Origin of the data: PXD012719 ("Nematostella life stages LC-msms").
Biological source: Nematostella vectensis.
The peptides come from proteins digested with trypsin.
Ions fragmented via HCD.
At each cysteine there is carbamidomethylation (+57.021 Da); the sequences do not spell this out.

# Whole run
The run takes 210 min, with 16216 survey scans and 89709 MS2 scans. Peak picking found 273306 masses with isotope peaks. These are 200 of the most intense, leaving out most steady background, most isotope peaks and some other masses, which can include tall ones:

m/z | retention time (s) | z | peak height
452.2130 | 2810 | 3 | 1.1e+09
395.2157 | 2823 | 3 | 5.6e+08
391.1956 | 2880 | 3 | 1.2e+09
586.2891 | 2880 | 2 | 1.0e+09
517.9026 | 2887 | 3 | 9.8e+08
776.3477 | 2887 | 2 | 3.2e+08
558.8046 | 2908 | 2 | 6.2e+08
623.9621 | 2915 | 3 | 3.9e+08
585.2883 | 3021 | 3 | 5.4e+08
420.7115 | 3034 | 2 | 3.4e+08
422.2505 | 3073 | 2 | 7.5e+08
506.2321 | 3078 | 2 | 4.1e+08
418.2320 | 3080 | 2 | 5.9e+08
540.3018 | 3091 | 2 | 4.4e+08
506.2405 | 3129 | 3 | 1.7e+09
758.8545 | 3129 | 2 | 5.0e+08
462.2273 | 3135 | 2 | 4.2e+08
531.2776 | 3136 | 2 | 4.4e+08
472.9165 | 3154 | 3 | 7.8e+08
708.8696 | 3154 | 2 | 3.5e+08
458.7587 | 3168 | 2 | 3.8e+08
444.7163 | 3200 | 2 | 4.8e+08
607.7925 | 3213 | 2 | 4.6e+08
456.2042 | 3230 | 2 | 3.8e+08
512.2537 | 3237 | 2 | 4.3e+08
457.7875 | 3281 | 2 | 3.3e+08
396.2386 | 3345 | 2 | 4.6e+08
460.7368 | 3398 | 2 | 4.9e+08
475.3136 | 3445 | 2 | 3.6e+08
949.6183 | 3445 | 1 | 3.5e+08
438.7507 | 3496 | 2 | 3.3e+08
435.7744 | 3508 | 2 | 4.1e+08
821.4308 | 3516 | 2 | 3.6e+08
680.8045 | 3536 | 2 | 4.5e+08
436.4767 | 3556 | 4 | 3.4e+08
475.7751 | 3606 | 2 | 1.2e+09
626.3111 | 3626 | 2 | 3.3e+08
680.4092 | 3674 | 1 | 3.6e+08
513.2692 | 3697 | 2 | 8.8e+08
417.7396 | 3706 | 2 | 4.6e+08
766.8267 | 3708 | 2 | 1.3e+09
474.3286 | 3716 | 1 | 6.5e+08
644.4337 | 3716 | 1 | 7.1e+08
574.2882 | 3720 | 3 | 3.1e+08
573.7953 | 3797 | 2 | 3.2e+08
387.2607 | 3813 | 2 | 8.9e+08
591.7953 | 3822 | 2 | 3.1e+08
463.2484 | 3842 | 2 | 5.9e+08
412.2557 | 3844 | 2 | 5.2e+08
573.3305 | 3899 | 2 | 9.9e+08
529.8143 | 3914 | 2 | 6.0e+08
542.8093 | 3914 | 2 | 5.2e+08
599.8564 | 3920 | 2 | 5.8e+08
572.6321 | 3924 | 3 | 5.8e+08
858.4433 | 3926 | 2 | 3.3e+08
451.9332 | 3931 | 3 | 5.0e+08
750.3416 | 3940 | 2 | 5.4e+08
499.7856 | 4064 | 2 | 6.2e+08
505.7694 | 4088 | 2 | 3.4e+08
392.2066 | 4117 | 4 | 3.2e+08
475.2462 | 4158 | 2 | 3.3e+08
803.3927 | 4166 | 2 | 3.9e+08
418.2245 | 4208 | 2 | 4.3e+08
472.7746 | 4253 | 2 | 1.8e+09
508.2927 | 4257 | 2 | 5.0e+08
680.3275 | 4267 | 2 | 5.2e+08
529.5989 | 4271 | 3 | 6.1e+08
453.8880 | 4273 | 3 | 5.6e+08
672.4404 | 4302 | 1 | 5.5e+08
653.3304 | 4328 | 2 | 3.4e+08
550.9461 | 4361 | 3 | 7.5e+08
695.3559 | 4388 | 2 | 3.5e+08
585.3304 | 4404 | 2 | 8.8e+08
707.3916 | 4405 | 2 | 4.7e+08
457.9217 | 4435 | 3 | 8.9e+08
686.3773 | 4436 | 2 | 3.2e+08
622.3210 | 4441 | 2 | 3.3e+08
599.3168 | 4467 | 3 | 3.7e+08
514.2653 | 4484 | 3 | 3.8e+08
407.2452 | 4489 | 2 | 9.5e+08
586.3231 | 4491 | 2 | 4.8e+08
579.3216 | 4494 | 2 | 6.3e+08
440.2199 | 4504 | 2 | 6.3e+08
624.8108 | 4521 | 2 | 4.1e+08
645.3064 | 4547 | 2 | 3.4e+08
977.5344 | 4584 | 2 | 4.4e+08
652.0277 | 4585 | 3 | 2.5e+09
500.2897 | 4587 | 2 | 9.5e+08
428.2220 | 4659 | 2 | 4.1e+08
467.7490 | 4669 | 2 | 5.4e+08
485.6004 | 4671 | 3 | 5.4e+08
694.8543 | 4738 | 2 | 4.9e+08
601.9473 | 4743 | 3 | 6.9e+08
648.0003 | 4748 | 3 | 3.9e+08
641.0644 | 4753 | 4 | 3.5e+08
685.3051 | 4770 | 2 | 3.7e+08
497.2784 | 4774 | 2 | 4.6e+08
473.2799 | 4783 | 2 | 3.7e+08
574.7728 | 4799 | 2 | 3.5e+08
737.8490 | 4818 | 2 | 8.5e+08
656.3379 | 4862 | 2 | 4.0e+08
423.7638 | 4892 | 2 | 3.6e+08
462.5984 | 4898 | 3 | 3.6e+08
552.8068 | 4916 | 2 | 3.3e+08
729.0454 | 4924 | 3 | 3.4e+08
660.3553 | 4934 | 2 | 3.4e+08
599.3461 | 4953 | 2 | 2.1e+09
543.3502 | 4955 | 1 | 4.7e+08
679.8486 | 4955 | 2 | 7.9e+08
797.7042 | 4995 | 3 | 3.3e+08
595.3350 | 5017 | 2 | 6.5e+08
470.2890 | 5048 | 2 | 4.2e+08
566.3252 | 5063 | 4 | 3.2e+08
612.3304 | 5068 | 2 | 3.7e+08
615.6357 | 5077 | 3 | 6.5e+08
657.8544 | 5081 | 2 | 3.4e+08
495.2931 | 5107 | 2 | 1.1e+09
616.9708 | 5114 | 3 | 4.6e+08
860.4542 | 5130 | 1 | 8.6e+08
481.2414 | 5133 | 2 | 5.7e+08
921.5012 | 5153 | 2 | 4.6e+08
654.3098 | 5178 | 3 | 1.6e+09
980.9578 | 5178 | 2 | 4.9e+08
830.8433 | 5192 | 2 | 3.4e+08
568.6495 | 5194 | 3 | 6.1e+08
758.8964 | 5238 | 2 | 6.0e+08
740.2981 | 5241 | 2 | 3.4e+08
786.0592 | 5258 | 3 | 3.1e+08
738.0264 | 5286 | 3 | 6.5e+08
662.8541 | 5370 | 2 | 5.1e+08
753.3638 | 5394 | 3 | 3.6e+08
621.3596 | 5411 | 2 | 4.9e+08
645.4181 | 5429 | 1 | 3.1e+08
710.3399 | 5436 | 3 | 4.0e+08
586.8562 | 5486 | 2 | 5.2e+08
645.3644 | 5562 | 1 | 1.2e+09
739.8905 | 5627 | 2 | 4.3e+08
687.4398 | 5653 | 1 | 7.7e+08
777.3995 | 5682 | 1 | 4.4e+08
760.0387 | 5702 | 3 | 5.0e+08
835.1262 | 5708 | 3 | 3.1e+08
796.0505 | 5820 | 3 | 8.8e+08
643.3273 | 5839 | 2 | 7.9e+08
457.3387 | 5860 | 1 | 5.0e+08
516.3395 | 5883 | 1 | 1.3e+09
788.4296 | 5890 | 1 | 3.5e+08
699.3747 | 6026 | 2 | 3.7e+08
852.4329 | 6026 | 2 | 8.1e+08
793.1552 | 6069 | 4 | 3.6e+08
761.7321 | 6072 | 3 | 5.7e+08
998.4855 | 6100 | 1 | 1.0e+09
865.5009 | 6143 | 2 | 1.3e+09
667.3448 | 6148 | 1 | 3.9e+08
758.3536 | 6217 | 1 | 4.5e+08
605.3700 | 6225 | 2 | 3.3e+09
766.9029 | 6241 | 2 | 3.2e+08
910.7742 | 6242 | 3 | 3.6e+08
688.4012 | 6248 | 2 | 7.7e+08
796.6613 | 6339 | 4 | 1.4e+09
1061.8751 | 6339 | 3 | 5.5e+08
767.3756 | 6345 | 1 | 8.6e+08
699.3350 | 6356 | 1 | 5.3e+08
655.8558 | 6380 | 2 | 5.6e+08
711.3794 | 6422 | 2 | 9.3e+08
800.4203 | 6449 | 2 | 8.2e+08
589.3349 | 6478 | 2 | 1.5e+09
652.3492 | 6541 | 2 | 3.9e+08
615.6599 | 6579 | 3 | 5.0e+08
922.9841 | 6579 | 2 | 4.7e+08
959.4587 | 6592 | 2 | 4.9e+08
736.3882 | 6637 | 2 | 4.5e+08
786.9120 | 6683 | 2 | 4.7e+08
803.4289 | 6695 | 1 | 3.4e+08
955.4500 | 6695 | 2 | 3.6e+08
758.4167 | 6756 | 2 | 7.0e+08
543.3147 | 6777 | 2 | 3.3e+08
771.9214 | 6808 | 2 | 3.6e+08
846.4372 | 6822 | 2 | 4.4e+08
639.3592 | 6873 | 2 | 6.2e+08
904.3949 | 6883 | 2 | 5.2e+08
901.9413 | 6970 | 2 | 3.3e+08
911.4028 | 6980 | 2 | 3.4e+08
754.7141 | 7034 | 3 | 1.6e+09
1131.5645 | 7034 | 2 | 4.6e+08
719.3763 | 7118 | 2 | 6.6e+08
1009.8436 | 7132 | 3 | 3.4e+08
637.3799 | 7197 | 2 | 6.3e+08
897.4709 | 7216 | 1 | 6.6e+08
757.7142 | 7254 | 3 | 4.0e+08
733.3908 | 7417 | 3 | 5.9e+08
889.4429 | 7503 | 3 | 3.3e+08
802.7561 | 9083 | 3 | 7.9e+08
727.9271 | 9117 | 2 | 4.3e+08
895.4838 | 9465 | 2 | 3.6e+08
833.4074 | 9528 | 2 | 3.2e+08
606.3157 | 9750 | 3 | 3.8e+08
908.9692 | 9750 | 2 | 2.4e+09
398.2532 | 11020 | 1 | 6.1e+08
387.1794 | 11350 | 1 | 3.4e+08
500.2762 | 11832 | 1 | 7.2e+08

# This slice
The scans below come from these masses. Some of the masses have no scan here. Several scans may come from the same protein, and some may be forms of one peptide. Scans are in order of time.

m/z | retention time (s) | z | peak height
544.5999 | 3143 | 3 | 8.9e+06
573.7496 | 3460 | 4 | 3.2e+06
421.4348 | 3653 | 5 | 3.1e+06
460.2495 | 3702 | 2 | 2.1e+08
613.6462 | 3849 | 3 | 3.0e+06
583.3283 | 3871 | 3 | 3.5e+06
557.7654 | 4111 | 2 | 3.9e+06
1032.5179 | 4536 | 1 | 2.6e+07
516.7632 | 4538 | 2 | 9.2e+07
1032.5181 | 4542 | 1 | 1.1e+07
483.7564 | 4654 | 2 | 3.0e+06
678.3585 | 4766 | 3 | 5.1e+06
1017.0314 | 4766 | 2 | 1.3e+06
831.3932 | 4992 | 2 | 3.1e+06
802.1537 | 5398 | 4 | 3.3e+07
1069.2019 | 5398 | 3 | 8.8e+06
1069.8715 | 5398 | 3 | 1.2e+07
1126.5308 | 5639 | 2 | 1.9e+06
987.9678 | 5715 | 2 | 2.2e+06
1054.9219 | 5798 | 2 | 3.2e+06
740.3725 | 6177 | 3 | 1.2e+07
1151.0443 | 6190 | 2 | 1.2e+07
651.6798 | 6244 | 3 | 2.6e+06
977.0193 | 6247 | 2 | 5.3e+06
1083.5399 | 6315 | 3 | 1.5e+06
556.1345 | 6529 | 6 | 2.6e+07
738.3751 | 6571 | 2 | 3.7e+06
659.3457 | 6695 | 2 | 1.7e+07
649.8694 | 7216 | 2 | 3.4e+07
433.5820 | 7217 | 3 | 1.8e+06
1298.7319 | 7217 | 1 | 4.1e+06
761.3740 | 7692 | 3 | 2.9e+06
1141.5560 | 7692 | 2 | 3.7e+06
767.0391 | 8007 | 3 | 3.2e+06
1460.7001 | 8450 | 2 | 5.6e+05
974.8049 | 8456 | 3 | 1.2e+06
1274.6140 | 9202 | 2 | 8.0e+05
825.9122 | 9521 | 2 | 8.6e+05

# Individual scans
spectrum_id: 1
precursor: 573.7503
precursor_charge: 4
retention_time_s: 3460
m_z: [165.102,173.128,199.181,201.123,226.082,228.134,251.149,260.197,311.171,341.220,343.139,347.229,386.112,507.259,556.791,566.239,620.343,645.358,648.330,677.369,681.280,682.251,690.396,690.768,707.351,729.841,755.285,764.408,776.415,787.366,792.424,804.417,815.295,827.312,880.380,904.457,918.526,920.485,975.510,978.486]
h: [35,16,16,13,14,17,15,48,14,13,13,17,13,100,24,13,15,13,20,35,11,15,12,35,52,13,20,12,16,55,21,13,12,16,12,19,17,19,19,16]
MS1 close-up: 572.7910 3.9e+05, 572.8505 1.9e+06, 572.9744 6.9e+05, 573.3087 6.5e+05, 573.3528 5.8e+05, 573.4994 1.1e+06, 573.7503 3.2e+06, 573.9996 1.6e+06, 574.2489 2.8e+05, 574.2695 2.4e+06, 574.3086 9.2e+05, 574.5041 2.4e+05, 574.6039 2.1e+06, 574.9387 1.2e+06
Explained peaks:
ion	m/z
y4	507.259
y2	260.197
y6	677.369
b11-H2O(2+)	690.768
b12-H2O(2+)	755.285
y3	347.229
b14-H2O(2+)	827.312
internal SL-CO	173.128
y5	620.343
b2-H2O	226.082
b3-H2O	386.112
y12(2+)	729.841
internal DMRY	566.239
internal SL	201.123
y15(2+)	880.380
y7	764.408
b7-H2O	815.295
Call: ENCKGEDMRYDESGICSLK picked at isotope +1 (confident, 99%)

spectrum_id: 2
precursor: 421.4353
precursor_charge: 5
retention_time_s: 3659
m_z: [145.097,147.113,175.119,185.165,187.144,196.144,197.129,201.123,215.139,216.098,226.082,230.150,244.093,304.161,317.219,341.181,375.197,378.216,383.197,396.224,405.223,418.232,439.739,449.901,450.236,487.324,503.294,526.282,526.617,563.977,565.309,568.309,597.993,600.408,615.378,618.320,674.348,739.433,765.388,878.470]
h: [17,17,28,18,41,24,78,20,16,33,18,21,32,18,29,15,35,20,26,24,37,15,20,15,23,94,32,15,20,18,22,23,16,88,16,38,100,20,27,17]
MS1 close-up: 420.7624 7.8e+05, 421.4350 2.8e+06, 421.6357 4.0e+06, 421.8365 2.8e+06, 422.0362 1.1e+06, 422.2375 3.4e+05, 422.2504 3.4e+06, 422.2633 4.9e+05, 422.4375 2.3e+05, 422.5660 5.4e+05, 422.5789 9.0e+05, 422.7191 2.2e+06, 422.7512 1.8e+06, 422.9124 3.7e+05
Explained peaks:
ion	m/z
y11(2+)	674.348
y5	618.320
y3	375.197
y4	503.294
y1	175.119
y6	765.388
y6(2+)	383.197
b4-H2O	396.224
y11(3+) M+1	450.236
y9(2+)	568.309
y13(3+) M+1	526.617
b7-NH3	739.433
y7(2+)	439.739
y14(3+)	563.977
y2	304.161
y7	878.470
y11(3+)	449.901
y13(3+)	526.282
internal KPD	341.181
Call: QLATLTKPDKELFDKAER (confident, 99%)

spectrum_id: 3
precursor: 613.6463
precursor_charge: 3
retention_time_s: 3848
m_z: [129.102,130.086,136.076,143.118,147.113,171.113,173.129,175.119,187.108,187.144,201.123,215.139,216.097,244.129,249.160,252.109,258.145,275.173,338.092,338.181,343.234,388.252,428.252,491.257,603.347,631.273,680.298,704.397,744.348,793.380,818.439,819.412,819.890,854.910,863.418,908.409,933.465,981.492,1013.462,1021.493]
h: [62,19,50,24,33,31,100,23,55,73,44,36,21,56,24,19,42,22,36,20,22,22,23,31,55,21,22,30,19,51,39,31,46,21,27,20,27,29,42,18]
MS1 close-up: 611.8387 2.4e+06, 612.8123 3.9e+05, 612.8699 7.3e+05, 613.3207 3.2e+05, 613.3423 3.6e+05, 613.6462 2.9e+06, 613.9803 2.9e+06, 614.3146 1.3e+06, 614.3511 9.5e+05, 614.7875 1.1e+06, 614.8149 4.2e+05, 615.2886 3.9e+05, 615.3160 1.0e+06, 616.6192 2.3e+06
Explained peaks:
ion	m/z
y1-H2O	129.102
y5	603.347
b7	793.380
y2-NH3	258.145
y7	818.439
y1	147.113
b2	171.113
y6	704.397
y15(2+)	863.418
y8	933.465
a2	143.118
y3	388.252
y2	275.173
y15-NH3(2+)	854.910
y1-NH3	130.086
b9	1021.493
Call: LGLDHEQLDNTSQLQK (confident, 99%)

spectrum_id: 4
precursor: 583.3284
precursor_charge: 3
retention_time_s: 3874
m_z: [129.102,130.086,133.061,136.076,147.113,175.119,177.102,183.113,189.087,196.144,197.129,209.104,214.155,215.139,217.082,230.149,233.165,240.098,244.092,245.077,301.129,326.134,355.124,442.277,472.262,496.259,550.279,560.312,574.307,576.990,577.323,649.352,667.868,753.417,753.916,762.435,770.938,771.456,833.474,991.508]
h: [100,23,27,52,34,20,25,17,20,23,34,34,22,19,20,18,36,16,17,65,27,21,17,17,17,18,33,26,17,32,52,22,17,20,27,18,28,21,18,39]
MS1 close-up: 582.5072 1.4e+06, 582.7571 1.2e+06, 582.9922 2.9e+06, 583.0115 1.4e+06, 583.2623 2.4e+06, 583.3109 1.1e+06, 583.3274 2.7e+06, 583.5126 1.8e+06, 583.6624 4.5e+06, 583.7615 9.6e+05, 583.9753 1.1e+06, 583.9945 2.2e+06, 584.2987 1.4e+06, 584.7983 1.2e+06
Explained peaks:
ion	m/z
y1-H2O	129.102
precursor-NH3(3+)	577.323
y8	991.508
y1	147.113
precursor-H2O(3+)	576.990
y13(2+) M+1	753.916
y9(2+)	560.312
y1-NH3	130.086
a2	214.155
y13(2+)	753.417
y8(2+)	496.259
Call: QLATLTKPDKELFDK picked at isotope +1 (likely, 80%)

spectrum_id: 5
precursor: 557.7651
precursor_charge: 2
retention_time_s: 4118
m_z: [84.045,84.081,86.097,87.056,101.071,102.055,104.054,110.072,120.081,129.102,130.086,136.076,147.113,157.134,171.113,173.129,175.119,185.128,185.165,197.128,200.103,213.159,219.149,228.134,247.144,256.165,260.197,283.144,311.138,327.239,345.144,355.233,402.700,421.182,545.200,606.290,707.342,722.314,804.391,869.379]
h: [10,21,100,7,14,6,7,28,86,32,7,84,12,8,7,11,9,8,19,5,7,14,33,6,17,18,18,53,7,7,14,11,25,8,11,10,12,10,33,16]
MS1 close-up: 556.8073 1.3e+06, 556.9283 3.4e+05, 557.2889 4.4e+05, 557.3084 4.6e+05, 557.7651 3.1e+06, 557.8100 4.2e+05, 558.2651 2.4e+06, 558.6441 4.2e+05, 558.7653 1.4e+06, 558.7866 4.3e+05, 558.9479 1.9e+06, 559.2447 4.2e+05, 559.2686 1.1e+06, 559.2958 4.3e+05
Explained peaks:
ion	m/z
immonium L/I	86.097
immonium F	120.081
immonium Y	136.076
a2	283.144
y7	804.391
y1-H2O	129.102
y7(2+)	402.700
immonium K-NH3	84.081
y2	260.197
y1	147.113
y6	707.342
internal PTACD	545.200
y5	606.290
b2	311.138
y1-NH3	130.086
Call: YFPTACDLK (confident, 99%)

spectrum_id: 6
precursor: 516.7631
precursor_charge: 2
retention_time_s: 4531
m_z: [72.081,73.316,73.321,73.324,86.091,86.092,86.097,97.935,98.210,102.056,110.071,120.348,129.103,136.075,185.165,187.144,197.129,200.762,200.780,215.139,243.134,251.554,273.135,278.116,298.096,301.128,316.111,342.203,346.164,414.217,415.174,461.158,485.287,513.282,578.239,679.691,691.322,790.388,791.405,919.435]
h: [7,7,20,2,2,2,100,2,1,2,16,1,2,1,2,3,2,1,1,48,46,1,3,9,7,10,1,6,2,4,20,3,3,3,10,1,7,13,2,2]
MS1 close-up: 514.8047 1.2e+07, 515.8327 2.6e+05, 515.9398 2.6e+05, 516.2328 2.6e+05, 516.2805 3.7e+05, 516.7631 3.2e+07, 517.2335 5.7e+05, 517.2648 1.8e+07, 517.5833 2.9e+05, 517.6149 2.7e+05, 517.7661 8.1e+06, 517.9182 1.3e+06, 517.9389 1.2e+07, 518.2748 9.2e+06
Explained peaks:
ion	m/z
immonium L/I	86.097
a2	215.139
b2	243.134
y3	415.174
immonium H	110.071
y6	790.388
internal YH	301.128
y4	578.239
y2	278.116
y5	691.322
internal HC	298.096
immonium V	72.081
b3	342.203
internal YH-CO	273.135
internal YHC	461.158
internal VLYH	513.282
immonium E	102.056
y7	919.435
y5(2+)	346.164
immonium Y	136.075
Call: IEVLYHCV (confident, 99%)

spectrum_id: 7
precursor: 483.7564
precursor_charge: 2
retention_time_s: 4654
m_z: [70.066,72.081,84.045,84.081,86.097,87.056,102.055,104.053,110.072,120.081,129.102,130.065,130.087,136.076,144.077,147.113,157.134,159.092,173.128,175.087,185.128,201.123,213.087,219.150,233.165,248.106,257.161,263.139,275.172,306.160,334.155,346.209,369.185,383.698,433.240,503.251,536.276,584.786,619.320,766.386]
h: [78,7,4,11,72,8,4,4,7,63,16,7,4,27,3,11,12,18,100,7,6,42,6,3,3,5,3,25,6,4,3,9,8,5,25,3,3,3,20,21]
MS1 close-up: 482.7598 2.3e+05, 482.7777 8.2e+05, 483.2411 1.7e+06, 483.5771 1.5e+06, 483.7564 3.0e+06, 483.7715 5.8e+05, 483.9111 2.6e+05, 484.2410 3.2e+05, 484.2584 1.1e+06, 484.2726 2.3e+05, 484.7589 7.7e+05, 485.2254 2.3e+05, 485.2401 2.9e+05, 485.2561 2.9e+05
Explained peaks:
ion	m/z
a2	173.128
immonium L/I	86.097
immonium F	120.081
b2	201.123
y5	433.240
y7	766.386
y6	619.320
immonium W	159.092
y1-H2O	129.102
immonium K-NH3	84.081
y1	147.113
y4	346.209
y3	275.172
y7(2+)	383.698
internal FW-CO	306.160
y1-NH3	130.087
internal FW	334.155
y3-H2O	257.161
Call: SLFWSAGAK (confident, 99%)

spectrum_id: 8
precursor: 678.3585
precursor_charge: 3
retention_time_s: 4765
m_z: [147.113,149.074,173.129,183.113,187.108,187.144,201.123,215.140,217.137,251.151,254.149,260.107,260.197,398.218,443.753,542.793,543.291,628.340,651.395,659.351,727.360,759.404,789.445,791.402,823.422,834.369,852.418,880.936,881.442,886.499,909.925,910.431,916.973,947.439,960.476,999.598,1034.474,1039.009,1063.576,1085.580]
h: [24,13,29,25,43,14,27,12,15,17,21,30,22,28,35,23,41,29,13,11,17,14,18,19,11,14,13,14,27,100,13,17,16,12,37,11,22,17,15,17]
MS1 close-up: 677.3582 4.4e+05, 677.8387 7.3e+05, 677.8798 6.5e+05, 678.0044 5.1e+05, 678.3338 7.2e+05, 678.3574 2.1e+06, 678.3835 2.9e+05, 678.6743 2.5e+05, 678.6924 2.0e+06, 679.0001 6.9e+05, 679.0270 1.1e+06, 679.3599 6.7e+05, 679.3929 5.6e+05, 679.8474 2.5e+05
Explained peaks:
ion	m/z
y8	886.499
y8(2+)	443.753
a2	173.129
b2	201.123
b2-H2O	183.113
y1	147.113
b9	1034.474
y2	260.197
b3-H2O	254.149
y7	789.445
y16(2+)	916.973
y3(2+)	187.144
Call: ISAFDDKEQLPSQNSLIK (confident, 99%)

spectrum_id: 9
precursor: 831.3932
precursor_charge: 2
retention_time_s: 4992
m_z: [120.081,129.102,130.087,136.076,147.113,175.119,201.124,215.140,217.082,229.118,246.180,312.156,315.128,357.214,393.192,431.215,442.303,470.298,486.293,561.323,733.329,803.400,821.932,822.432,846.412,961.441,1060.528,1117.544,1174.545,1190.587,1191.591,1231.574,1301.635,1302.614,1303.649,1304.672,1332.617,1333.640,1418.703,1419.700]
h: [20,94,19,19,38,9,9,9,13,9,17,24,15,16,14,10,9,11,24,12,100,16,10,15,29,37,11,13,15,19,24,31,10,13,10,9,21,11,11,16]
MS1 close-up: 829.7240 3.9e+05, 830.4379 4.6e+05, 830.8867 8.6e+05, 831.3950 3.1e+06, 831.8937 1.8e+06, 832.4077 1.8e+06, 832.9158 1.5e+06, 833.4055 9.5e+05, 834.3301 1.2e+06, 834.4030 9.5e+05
Explained peaks:
ion	m/z
y6	733.329
y8	961.441
y12	1231.574
y7	846.412
b3-H2O	312.156
y13	1332.617
y11	1174.545
y3	393.192
b2	217.082
y10	1117.544
b4	431.215
internal TI	215.140
internal DI-CO	201.124
internal DI	229.118
y1	175.119
Call: DTITGGGVDIPQDMSR (confident, 99%)

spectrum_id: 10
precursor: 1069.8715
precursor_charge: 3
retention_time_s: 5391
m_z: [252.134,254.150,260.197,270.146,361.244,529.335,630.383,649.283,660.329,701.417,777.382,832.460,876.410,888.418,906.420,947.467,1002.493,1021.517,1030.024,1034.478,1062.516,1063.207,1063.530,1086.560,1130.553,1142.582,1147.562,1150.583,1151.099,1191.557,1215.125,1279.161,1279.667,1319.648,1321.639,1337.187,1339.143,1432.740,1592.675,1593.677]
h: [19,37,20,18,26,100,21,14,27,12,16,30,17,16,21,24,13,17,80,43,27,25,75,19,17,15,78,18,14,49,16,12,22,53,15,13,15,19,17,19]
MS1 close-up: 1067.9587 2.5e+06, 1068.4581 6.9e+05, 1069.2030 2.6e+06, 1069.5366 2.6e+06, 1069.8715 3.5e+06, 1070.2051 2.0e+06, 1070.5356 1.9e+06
Explained peaks:
ion	m/z
y5	529.335
y19(2+)	1030.024
b10	1147.562
precursor-NH3(3+)	1063.530
y12	1319.648
y11	1191.557
b9	1034.478
b3-H2O	254.150
y8	832.460
y12(2+)	660.329
y10	1062.516
y3	361.244
precursor-H2O(3+)	1063.207
y23(2+) M+1	1279.667
b8	906.420
y6	630.383
y2	260.197
internal ATP-H2O	252.134
y20(2+)	1086.560
y13	1432.740
internal ATP	270.146
y19-NH3(2+)	1021.517
y22(2+)	1215.125
b8-H2O	888.418
b7	777.382
b24(2+)	1339.143
b6	649.283
y27(3+)	1002.493
y7	701.417
y23(2+)	1279.161
Call: ISAFDDKEQLPSQNSLIKEDDMATPATLK picked at isotope +2 (confident, 99%)

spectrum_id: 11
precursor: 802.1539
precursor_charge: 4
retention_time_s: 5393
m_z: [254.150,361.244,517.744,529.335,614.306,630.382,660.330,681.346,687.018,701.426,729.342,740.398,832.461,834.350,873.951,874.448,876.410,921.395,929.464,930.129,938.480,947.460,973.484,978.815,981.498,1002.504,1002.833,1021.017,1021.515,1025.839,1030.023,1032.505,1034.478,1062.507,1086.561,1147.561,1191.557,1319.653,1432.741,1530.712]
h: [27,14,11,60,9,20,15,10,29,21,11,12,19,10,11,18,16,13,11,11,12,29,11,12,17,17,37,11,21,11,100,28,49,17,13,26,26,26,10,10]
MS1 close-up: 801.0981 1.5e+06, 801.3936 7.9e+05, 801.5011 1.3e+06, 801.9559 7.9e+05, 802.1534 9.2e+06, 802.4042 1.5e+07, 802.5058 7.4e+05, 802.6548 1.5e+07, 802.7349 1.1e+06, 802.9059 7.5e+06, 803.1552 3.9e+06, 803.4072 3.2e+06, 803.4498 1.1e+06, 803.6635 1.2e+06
Against scan 8, the neutral mass is about 1172.53 Da heavier. The peaks in common include scan 8's b9. Moved by the same mass, divided by the ion's charge: scan 8's y1 to 1319.653 (y12 here), y2 to 1432.741 (y13 here), y8(2+) to 1030.023 (y19(2+) here).
Explained peaks:
ion	m/z
y19(2+)	1030.023
y5	529.335
b9	1034.478
y27(3+) M+1	1002.833
y19(3+)	687.018
b3-H2O	254.150
b10	1147.561
y12	1319.653
y11	1191.557
y19-NH3(2+)	1021.515
y7	701.426
y6	630.382
y8	832.461
y16(2+) M+1	874.448
y18(2+)	981.498
y27(3+)	1002.504
y10	1062.507
y12(2+)	660.330
y3	361.244
y20(2+)	1086.561
y26(3+)	978.815
y16(2+)	873.951
b9(2+)	517.744
y19-H2O(2+)	1021.017
y13	1432.741
Call: ISAFDDKEQLPSQNSLIKEDDMATPATLK (confident, 99%)

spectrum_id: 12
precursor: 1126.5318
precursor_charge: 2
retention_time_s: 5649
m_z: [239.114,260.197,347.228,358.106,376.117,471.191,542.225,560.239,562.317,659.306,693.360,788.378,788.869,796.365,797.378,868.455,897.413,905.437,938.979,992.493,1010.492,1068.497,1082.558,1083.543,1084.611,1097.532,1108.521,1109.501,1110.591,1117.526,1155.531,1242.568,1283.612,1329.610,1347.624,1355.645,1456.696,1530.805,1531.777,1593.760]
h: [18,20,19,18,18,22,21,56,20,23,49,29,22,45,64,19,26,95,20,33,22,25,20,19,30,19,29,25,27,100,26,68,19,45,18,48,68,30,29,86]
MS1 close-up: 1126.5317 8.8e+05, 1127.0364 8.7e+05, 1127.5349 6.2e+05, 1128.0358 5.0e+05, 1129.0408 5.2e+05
Explained peaks:
ion	m/z
precursor-H2O(2+)	1117.526
y8	905.437
y14	1593.760
y13	1456.696
y11	1242.568
y14(2+)	797.378
b5	560.239
y6	693.360
y12	1355.645
b12-H2O	1329.610
b7	796.365
b9-H2O	992.493
y14-H2O(2+)	788.378
y10	1155.531
b8	897.413
y9	1068.497
b6	659.306
b4-H2O	471.191
b9	1010.492
y14-NH3(2+)	788.869
b5-H2O	542.225
y17(2+)	938.979
y2	260.197
y5	562.317
b10	1097.532
y3	347.228
b3	376.117
b12	1347.624
internal HT	239.114
b3-H2O	358.106
Call: EMDLAVHTLSSYPDMNTSIK (confident, 99%)

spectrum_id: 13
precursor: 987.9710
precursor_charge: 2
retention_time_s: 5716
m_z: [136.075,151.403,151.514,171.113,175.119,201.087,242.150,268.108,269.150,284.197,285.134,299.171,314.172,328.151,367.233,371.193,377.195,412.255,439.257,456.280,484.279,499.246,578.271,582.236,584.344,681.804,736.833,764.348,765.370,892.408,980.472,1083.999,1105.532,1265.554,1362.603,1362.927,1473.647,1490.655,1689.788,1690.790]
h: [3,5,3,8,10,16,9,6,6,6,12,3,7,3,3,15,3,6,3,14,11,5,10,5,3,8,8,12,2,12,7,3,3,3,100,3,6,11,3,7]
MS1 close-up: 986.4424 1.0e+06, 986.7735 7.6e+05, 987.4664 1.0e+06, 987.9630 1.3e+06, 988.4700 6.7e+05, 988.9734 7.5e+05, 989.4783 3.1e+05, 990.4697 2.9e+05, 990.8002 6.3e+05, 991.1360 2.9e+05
Explained peaks:
ion	m/z
y11	1362.603
b2	201.087
b4	371.193
a5	456.280
y6	764.348
y7	892.408
b5	484.279
y12	1490.655
y5	578.271
y1	175.119
internal LQ	242.150
y11(2+)	681.804
internal LG	171.113
y12-H2O(2+)	736.833
b3	314.172
y12-NH3	1473.647
internal LGL	284.197
internal LGLQ	412.255
internal GLQ	299.171
y3	377.195
y10	1265.554
y9	1105.532
Call: AELGLQPCNVQWSNAMR picked at isotope +1 (confident, 99%)

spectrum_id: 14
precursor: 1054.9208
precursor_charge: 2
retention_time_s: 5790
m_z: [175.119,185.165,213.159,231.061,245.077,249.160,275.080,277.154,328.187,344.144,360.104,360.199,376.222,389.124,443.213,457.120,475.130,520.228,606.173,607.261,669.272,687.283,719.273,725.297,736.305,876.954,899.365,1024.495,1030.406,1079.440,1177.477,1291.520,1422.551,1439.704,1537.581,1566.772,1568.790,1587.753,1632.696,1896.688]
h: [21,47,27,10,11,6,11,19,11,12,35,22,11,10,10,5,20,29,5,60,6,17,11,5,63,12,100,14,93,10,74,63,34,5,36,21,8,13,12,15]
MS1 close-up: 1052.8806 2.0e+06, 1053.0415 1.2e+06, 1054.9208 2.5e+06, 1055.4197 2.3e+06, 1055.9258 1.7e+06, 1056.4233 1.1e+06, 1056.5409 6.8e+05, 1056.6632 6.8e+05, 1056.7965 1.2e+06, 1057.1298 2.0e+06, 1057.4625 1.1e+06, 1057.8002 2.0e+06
Explained peaks:
ion	m/z
y7	899.365
y8	1030.406
y9	1177.477
y6	736.305
y10	1291.520
y5	607.261
a2	185.165
y12	1537.581
internal DDE	360.104
y11	1422.551
y4	520.228
b2	213.159
y3	360.199
y1	175.119
internal DDED	475.130
b6	687.283
y15	1896.688
internal LDD	344.144
internal DE	245.077
y6-NH3	719.273
b3	328.187
b4	443.213
b9	1079.440
internal DD	231.061
b6-H2O	669.272
Call: VLDDEDMNFMYESCGQR (confident, 99%)

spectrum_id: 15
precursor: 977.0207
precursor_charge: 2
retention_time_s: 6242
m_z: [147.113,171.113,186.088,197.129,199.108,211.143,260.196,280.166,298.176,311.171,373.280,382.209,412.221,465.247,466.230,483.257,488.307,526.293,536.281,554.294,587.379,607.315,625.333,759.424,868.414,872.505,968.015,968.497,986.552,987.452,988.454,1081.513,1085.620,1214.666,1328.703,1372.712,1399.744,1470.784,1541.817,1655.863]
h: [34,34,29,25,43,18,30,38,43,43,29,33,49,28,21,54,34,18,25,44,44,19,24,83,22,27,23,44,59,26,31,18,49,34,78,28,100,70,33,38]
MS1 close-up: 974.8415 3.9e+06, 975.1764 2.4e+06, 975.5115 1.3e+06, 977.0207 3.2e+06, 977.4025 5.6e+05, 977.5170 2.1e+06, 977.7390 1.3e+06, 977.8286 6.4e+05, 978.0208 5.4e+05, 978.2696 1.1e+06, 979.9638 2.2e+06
Explained peaks:
ion	m/z
y13	1399.744
y7	759.424
y12	1328.703
y14	1470.784
y9	986.552
b5	483.257
b4	412.221
y10	1085.620
precursor-NH3(2+)	968.497
y5	587.379
b6	554.294
internal PVN	311.171
b2	199.108
b3	298.176
y16	1655.863
b3-H2O	280.166
y1	147.113
y11	1214.666
a2	171.113
y4	488.307
y15	1541.817
internal PVNA	382.209
y2	260.196
internal NA	186.088
y3	373.280
b5-H2O	465.247
y8	872.505
b6-H2O	536.281
internal PV	197.129
b7	625.333
precursor-H2O(2+)	968.015
b9	868.414
b5-NH3	466.230
b7-H2O	607.315
Call: TPVNAAANEVNIGDVDLLK (confident, 99%)

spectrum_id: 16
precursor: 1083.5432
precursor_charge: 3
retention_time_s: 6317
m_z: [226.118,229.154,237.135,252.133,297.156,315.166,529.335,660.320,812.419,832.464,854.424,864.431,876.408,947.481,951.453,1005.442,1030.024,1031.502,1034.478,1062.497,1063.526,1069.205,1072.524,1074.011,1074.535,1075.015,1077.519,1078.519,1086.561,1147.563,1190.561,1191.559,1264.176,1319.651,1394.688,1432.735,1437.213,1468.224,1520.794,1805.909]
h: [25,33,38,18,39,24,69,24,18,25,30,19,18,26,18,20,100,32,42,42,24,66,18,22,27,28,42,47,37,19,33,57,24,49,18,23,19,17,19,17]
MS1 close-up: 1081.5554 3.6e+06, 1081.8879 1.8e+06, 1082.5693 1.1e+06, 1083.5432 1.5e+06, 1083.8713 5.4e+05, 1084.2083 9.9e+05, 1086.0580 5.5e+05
Explained peaks:
ion	m/z
y19(2+)	1030.024
y5	529.335
y11	1191.559
y12	1319.651
y10	1062.497
precursor-H2O(3+)	1077.519
b3-H2O	297.156
y20(2+)	1086.561
b10	1190.561
y28(3+)	1031.502
y9	947.481
b2-H2O	226.118
y8	832.464
y12(2+)	660.320
b3	315.166
y13	1432.735
Call: (+43.01)-ISAFDDKEQLPSQNSLIKEDDMATPATLK (unlikely, 35%)

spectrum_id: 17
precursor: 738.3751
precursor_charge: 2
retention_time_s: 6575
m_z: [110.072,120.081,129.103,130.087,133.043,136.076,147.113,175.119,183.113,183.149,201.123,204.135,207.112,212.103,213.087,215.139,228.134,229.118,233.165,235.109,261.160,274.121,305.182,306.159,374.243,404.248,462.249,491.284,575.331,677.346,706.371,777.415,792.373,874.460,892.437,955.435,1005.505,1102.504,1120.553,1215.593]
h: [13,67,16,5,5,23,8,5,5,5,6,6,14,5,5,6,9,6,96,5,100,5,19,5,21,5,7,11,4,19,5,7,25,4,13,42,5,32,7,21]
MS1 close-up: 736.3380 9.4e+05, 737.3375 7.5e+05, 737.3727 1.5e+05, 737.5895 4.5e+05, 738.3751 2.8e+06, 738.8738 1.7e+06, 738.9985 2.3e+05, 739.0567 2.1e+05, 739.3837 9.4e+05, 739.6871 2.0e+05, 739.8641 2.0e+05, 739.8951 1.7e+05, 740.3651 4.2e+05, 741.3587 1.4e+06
Explained peaks:
ion	m/z
b2	261.160
a2	233.165
immonium F	120.081
y9	955.435
y10	1102.504
y8	792.373
immonium Y	136.076
b3	374.243
y11	1215.593
y7	677.346
y3	305.182
y1-H2O	129.103
y5	491.284
y1	147.113
y2	204.135
internal VT	201.123
y1-NH3	130.087
y4	404.248
internal VT-H2O	183.113
Call: LFLFYDGESVTGK (confident, 99%)

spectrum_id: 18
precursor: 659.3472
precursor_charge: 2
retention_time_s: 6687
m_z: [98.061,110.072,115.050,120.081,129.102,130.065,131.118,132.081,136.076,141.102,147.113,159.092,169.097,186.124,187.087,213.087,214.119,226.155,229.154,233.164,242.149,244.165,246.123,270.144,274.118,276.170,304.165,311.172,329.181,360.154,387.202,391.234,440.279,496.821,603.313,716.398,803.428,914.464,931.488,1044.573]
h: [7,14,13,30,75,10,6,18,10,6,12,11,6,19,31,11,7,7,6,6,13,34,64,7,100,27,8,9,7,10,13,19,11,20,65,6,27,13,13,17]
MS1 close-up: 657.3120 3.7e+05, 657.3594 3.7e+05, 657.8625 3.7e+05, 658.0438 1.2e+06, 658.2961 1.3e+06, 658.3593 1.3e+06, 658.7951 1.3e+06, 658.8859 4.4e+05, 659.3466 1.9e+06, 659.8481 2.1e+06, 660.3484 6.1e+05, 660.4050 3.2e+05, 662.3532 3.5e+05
Explained peaks:
ion	m/z
b2	274.118
y1-H2O	129.102
y5	603.313
a2	246.123
y2	244.165
immonium F	120.081
y7	803.428
y3	391.234
y9	1044.573
y8-NH3	914.464
y8	931.488
internal LQ	242.149
b3	387.202
y1	147.113
immonium W	159.092
internal PD	213.087
internal PDF	360.154
internal LQS-H2O	311.172
internal LQS	329.181
y2-H2O	226.155
y6	716.398
Call: SWLQSIPDFPK (confident, 99%)

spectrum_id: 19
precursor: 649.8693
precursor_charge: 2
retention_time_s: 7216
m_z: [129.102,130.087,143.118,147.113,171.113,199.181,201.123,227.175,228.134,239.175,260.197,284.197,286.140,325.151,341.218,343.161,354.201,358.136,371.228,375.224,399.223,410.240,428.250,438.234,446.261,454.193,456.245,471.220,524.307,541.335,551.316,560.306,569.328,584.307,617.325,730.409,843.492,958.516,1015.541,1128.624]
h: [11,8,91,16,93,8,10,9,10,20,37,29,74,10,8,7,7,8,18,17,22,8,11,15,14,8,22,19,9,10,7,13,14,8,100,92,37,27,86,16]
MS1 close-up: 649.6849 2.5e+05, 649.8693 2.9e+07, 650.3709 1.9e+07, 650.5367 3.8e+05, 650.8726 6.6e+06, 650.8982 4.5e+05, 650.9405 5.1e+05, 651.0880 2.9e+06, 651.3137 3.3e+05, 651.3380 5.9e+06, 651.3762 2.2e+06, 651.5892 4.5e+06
Explained peaks:
ion	m/z
y6	617.325
b2	171.113
y7	730.409
a2	143.118
y10	1015.541
internal LGD	286.140
y2	260.197
y8	843.492
b3	284.197
y9	958.516
b5	456.245
internal LLGD	399.223
y3	375.224
y11	1128.624
y1	147.113
b5-H2O	438.234
b6	569.328
y4	446.261
y5	560.306
y1-H2O	129.102
y4-H2O	428.250
a6	541.335
internal LL	227.175
b4	341.218
y1-NH3	130.087
internal LL-CO	199.181
internal GNAD	358.136
b6-H2O	551.316
Call: GLLGDILGNADLK (confident, 99%)

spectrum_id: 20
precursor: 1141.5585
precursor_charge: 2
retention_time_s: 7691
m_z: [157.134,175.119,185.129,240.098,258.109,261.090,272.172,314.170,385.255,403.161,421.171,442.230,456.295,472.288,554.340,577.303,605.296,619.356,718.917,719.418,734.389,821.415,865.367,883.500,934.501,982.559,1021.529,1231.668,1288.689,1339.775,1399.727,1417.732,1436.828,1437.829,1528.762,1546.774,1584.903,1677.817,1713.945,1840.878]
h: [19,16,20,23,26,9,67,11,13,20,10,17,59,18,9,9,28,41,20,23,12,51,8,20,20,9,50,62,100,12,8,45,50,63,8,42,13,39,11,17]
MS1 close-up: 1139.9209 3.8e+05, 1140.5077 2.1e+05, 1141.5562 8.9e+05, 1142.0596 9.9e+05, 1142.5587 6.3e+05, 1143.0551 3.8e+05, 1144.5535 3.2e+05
Explained peaks:
ion	m/z
y12	1288.689
y2	272.172
y11	1231.668
y7	821.415
y9	1021.529
y13	1417.732
y14	1546.774
y5	619.356
y15	1677.817
b5	605.296
internal EQ	258.109
internal EQ-H2O	240.098
internal EQY-H2O	403.161
y8	934.501
b2	185.129
a2	157.134
y4	472.288
b4	442.230
y16	1840.878
y1	175.119
y3	385.255
y6	734.389
b3	314.170
internal EQY	421.171
internal ME	261.090
y13-H2O	1399.727
y14-H2O	1528.762
Call: AIEQYMEEGPISISDFSLPR (confident, 99%)

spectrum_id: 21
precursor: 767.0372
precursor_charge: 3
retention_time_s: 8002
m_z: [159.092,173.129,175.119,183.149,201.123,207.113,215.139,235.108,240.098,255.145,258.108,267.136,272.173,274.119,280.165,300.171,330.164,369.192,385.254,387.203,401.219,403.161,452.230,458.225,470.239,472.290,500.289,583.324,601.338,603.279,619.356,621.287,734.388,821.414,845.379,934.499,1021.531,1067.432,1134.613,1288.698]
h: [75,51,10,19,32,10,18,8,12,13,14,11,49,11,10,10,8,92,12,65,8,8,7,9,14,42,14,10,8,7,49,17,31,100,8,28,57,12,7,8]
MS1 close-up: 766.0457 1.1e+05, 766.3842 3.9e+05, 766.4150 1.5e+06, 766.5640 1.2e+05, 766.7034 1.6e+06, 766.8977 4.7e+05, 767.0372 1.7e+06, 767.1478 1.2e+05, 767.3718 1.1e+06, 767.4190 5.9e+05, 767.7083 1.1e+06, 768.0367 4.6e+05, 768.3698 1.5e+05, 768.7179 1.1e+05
Explained peaks:
ion	m/z
y7	821.414
y9	1021.531
internal IS-CO	173.129
y2	272.173
y5	619.356
y4	472.290
internal IS	201.123
y6	734.388
y8	934.499
internal EQ	258.108
y2-NH3	255.145
b9	1067.432
y3	385.254
internal EQ-H2O	240.098
y1	175.119
internal FS-CO	207.113
internal FS	235.108
y12	1288.698
y5-H2O	601.338
y10	1134.613
Call: AIEQYM(+15.99)EEGPISISDFSLPR picked at isotope +1 (confident, 99%)

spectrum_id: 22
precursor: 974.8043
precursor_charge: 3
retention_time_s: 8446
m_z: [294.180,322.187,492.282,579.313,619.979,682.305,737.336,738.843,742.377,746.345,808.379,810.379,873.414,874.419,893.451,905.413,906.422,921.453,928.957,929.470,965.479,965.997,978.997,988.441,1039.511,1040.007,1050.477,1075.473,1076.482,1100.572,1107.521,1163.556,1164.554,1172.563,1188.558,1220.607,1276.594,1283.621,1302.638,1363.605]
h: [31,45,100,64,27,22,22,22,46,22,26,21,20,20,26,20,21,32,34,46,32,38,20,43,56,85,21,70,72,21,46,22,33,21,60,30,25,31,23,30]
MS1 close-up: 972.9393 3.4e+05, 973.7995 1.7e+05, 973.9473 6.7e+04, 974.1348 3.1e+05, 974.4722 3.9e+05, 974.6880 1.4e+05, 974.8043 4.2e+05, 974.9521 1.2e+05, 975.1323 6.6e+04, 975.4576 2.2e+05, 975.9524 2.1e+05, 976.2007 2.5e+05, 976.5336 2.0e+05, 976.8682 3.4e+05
Explained peaks:
ion	m/z
y4	492.282
y9 M+1	1076.482
y9	1075.473
y5	579.313
y10	1188.558
y21(2+)	1107.521
y6	742.377
y8	988.441
y2	294.180
y11-H2O	1283.621
b14	1363.605
y22-NH3(2+)	1163.556
b9 M+1	906.422
y7 M+1	874.419
y7	873.414
b9	905.413
Call: TSSTSLEAQGGSQEIAAILSDMYSPTFK picked at isotope +3 (probable, 90%)

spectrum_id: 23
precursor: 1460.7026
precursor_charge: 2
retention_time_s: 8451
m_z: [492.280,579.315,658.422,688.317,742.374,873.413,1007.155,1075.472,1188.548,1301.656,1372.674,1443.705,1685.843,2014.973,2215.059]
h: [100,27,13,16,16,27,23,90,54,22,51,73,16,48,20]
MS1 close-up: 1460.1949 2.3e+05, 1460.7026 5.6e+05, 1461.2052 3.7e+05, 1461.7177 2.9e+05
Explained peaks:
ion	m/z
y4	492.280
y9	1075.472
y13	1443.705
y10	1188.548
y12	1372.674
y19	2014.973
y7	873.413
y5	579.315
y15	1685.843
b7-H2O	688.317
y6	742.374
Call: TSSTSLEAQGGSQEIAAILSDMYSPTFK picked at isotope +1 (probable, 90%)

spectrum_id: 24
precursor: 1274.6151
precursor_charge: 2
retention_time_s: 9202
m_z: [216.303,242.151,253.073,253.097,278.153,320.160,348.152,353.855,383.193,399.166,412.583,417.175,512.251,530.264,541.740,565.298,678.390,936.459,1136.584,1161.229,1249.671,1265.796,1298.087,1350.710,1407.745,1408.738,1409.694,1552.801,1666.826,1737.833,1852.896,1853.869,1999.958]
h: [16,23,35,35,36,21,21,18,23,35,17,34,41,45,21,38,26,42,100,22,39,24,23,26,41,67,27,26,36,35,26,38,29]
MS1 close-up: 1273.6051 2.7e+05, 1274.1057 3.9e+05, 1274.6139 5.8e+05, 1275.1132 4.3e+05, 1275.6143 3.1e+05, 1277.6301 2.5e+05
Explained peaks: none
Call: none found

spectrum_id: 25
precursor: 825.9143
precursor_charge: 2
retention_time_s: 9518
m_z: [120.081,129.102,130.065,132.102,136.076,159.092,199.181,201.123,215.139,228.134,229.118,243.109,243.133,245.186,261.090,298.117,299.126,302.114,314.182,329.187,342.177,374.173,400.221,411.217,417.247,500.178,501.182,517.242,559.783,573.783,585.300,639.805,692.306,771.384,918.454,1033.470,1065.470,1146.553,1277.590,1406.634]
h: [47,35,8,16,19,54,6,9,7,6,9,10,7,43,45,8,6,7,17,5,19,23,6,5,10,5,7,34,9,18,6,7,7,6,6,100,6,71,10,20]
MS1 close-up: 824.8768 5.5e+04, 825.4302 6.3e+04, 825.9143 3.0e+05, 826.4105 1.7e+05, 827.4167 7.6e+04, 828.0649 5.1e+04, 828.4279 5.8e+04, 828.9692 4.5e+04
Explained peaks:
ion	m/z
b9	1033.470
b10	1146.553
immonium W	159.092
immonium F	120.081
internal ME	261.090
y2	245.186
b9(2+)	517.242
internal IME	374.173
b12	1406.634
b4	342.177
b10(2+)	573.783
a4	314.182
y1	132.102
b3	243.109
b11	1277.590
internal DI	229.118
internal DI-CO	201.123
internal EL-CO	215.139
internal EL	243.133
internal DW	302.114
b7	771.384
b8	918.454
b6	585.300
Call: AGNVKDWFDIMELI (confident, 99%)

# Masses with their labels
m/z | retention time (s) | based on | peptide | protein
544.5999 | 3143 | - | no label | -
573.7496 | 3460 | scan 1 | ENCKGEDMRYDESGICSLK picked at isotope +1 | MACPF domain-containing protein (A7RF41)
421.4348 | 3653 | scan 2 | QLATLTKPDKELFDKAER | MACPF domain-containing protein (A7RF41)
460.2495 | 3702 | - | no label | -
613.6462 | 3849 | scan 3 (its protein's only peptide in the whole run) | LGLDHEQLDNTSQLQK | X-linked retinitis pigmentosa GTPase regulator (A7RV05) (rests on one peptide)
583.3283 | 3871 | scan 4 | QLATLTKPDKELFDK picked at isotope +1 (uncertain) | MACPF domain-containing protein (A7RF41), if the peptide is right
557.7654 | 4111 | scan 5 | YFPTACDLK | MACPF domain-containing protein (A7RF41)
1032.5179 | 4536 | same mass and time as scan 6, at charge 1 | IEVLYHCV | SUEL-type lectin domain-containing protein (A7T1S0)
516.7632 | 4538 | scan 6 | IEVLYHCV | SUEL-type lectin domain-containing protein (A7T1S0)
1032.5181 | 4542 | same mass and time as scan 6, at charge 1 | IEVLYHCV | SUEL-type lectin domain-containing protein (A7T1S0)
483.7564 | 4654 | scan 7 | SLFWSAGAK | MACPF domain-containing protein (A7RF41)
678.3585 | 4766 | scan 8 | ISAFDDKEQLPSQNSLIK | MACPF domain-containing protein (A7RF41)
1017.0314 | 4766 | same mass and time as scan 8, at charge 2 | ISAFDDKEQLPSQNSLIK | MACPF domain-containing protein (A7RF41)
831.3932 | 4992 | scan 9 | DTITGGGVDIPQDMSR | MACPF domain-containing protein (A7RF41)
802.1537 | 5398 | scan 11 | ISAFDDKEQLPSQNSLIKEDDMATPATLK | MACPF domain-containing protein (A7RF41)
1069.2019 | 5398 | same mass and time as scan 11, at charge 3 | ISAFDDKEQLPSQNSLIKEDDMATPATLK | MACPF domain-containing protein (A7RF41)
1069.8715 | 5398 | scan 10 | ISAFDDKEQLPSQNSLIKEDDMATPATLK picked at isotope +2 | MACPF domain-containing protein (A7RF41)
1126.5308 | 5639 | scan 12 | EMDLAVHTLSSYPDMNTSIK | Uncharacterized protein (A7S1T2)
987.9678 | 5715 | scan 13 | AELGLQPCNVQWSNAMR picked at isotope +1 | MACPF domain-containing protein (A7RF41)
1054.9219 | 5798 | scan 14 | VLDDEDMNFMYESCGQR | MACPF domain-containing protein (A7RF41)
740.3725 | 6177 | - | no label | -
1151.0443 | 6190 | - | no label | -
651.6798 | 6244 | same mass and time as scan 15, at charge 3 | TPVNAAANEVNIGDVDLLK | MACPF domain-containing protein (A7RF41)
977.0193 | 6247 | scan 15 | TPVNAAANEVNIGDVDLLK | MACPF domain-containing protein (A7RF41)
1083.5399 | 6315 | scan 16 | (+43.01)-ISAFDDKEQLPSQNSLIKEDDMATPATLK (only a guess) | MACPF domain-containing protein (A7RF41), if the peptide is right
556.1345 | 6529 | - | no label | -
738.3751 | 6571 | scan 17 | LFLFYDGESVTGK | Uncharacterized protein (A7S1T2)
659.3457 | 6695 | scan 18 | SWLQSIPDFPK | MACPF domain-containing protein (A7RF41)
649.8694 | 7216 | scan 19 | GLLGDILGNADLK | MACPF domain-containing protein (A7RF41)
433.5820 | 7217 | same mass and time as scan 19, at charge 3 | GLLGDILGNADLK | MACPF domain-containing protein (A7RF41)
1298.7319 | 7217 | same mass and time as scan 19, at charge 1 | GLLGDILGNADLK | MACPF domain-containing protein (A7RF41)
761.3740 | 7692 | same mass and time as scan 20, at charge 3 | AIEQYMEEGPISISDFSLPR | MACPF domain-containing protein (A7RF41)
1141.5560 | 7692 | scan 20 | AIEQYMEEGPISISDFSLPR | MACPF domain-containing protein (A7RF41)
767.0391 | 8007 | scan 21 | AIEQYM(+15.99)EEGPISISDFSLPR picked at isotope +1 | MACPF domain-containing protein (A7RF41)
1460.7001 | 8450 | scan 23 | TSSTSLEAQGGSQEIAAILSDMYSPTFK picked at isotope +1 | MACPF domain-containing protein (A7RF41)
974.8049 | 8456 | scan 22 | TSSTSLEAQGGSQEIAAILSDMYSPTFK picked at isotope +3 | MACPF domain-containing protein (A7RF41)
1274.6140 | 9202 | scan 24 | no label | -
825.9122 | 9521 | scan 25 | AGNVKDWFDIMELI | MACPF domain-containing protein (A7RF41)

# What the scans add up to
- Scans 1, 2, 5, 7, 8, 9, 10, 11, 13, 14, 15, 18, 19, 20, 21, 22, 23 and 25: 15 peptides of MACPF domain-containing protein (NEMVEDRAFT_v1g196263, A7RF41). These scans cover residues 52-64, 338-346, 361-388, 393-403, 508-527, 578-593, 655-663, 666-700, 842-860, 944-962, 1007-1035 and 1055-1085 of its 1175 residues. Scans 4 and 16 may belong here too.
- Scans 12 and 17: 2 peptides of Uncharacterized protein (NEMVEDRAFT_v1g229200, A7S1T2). These scans cover residues 37-49 and 131-150 of its 311 residues.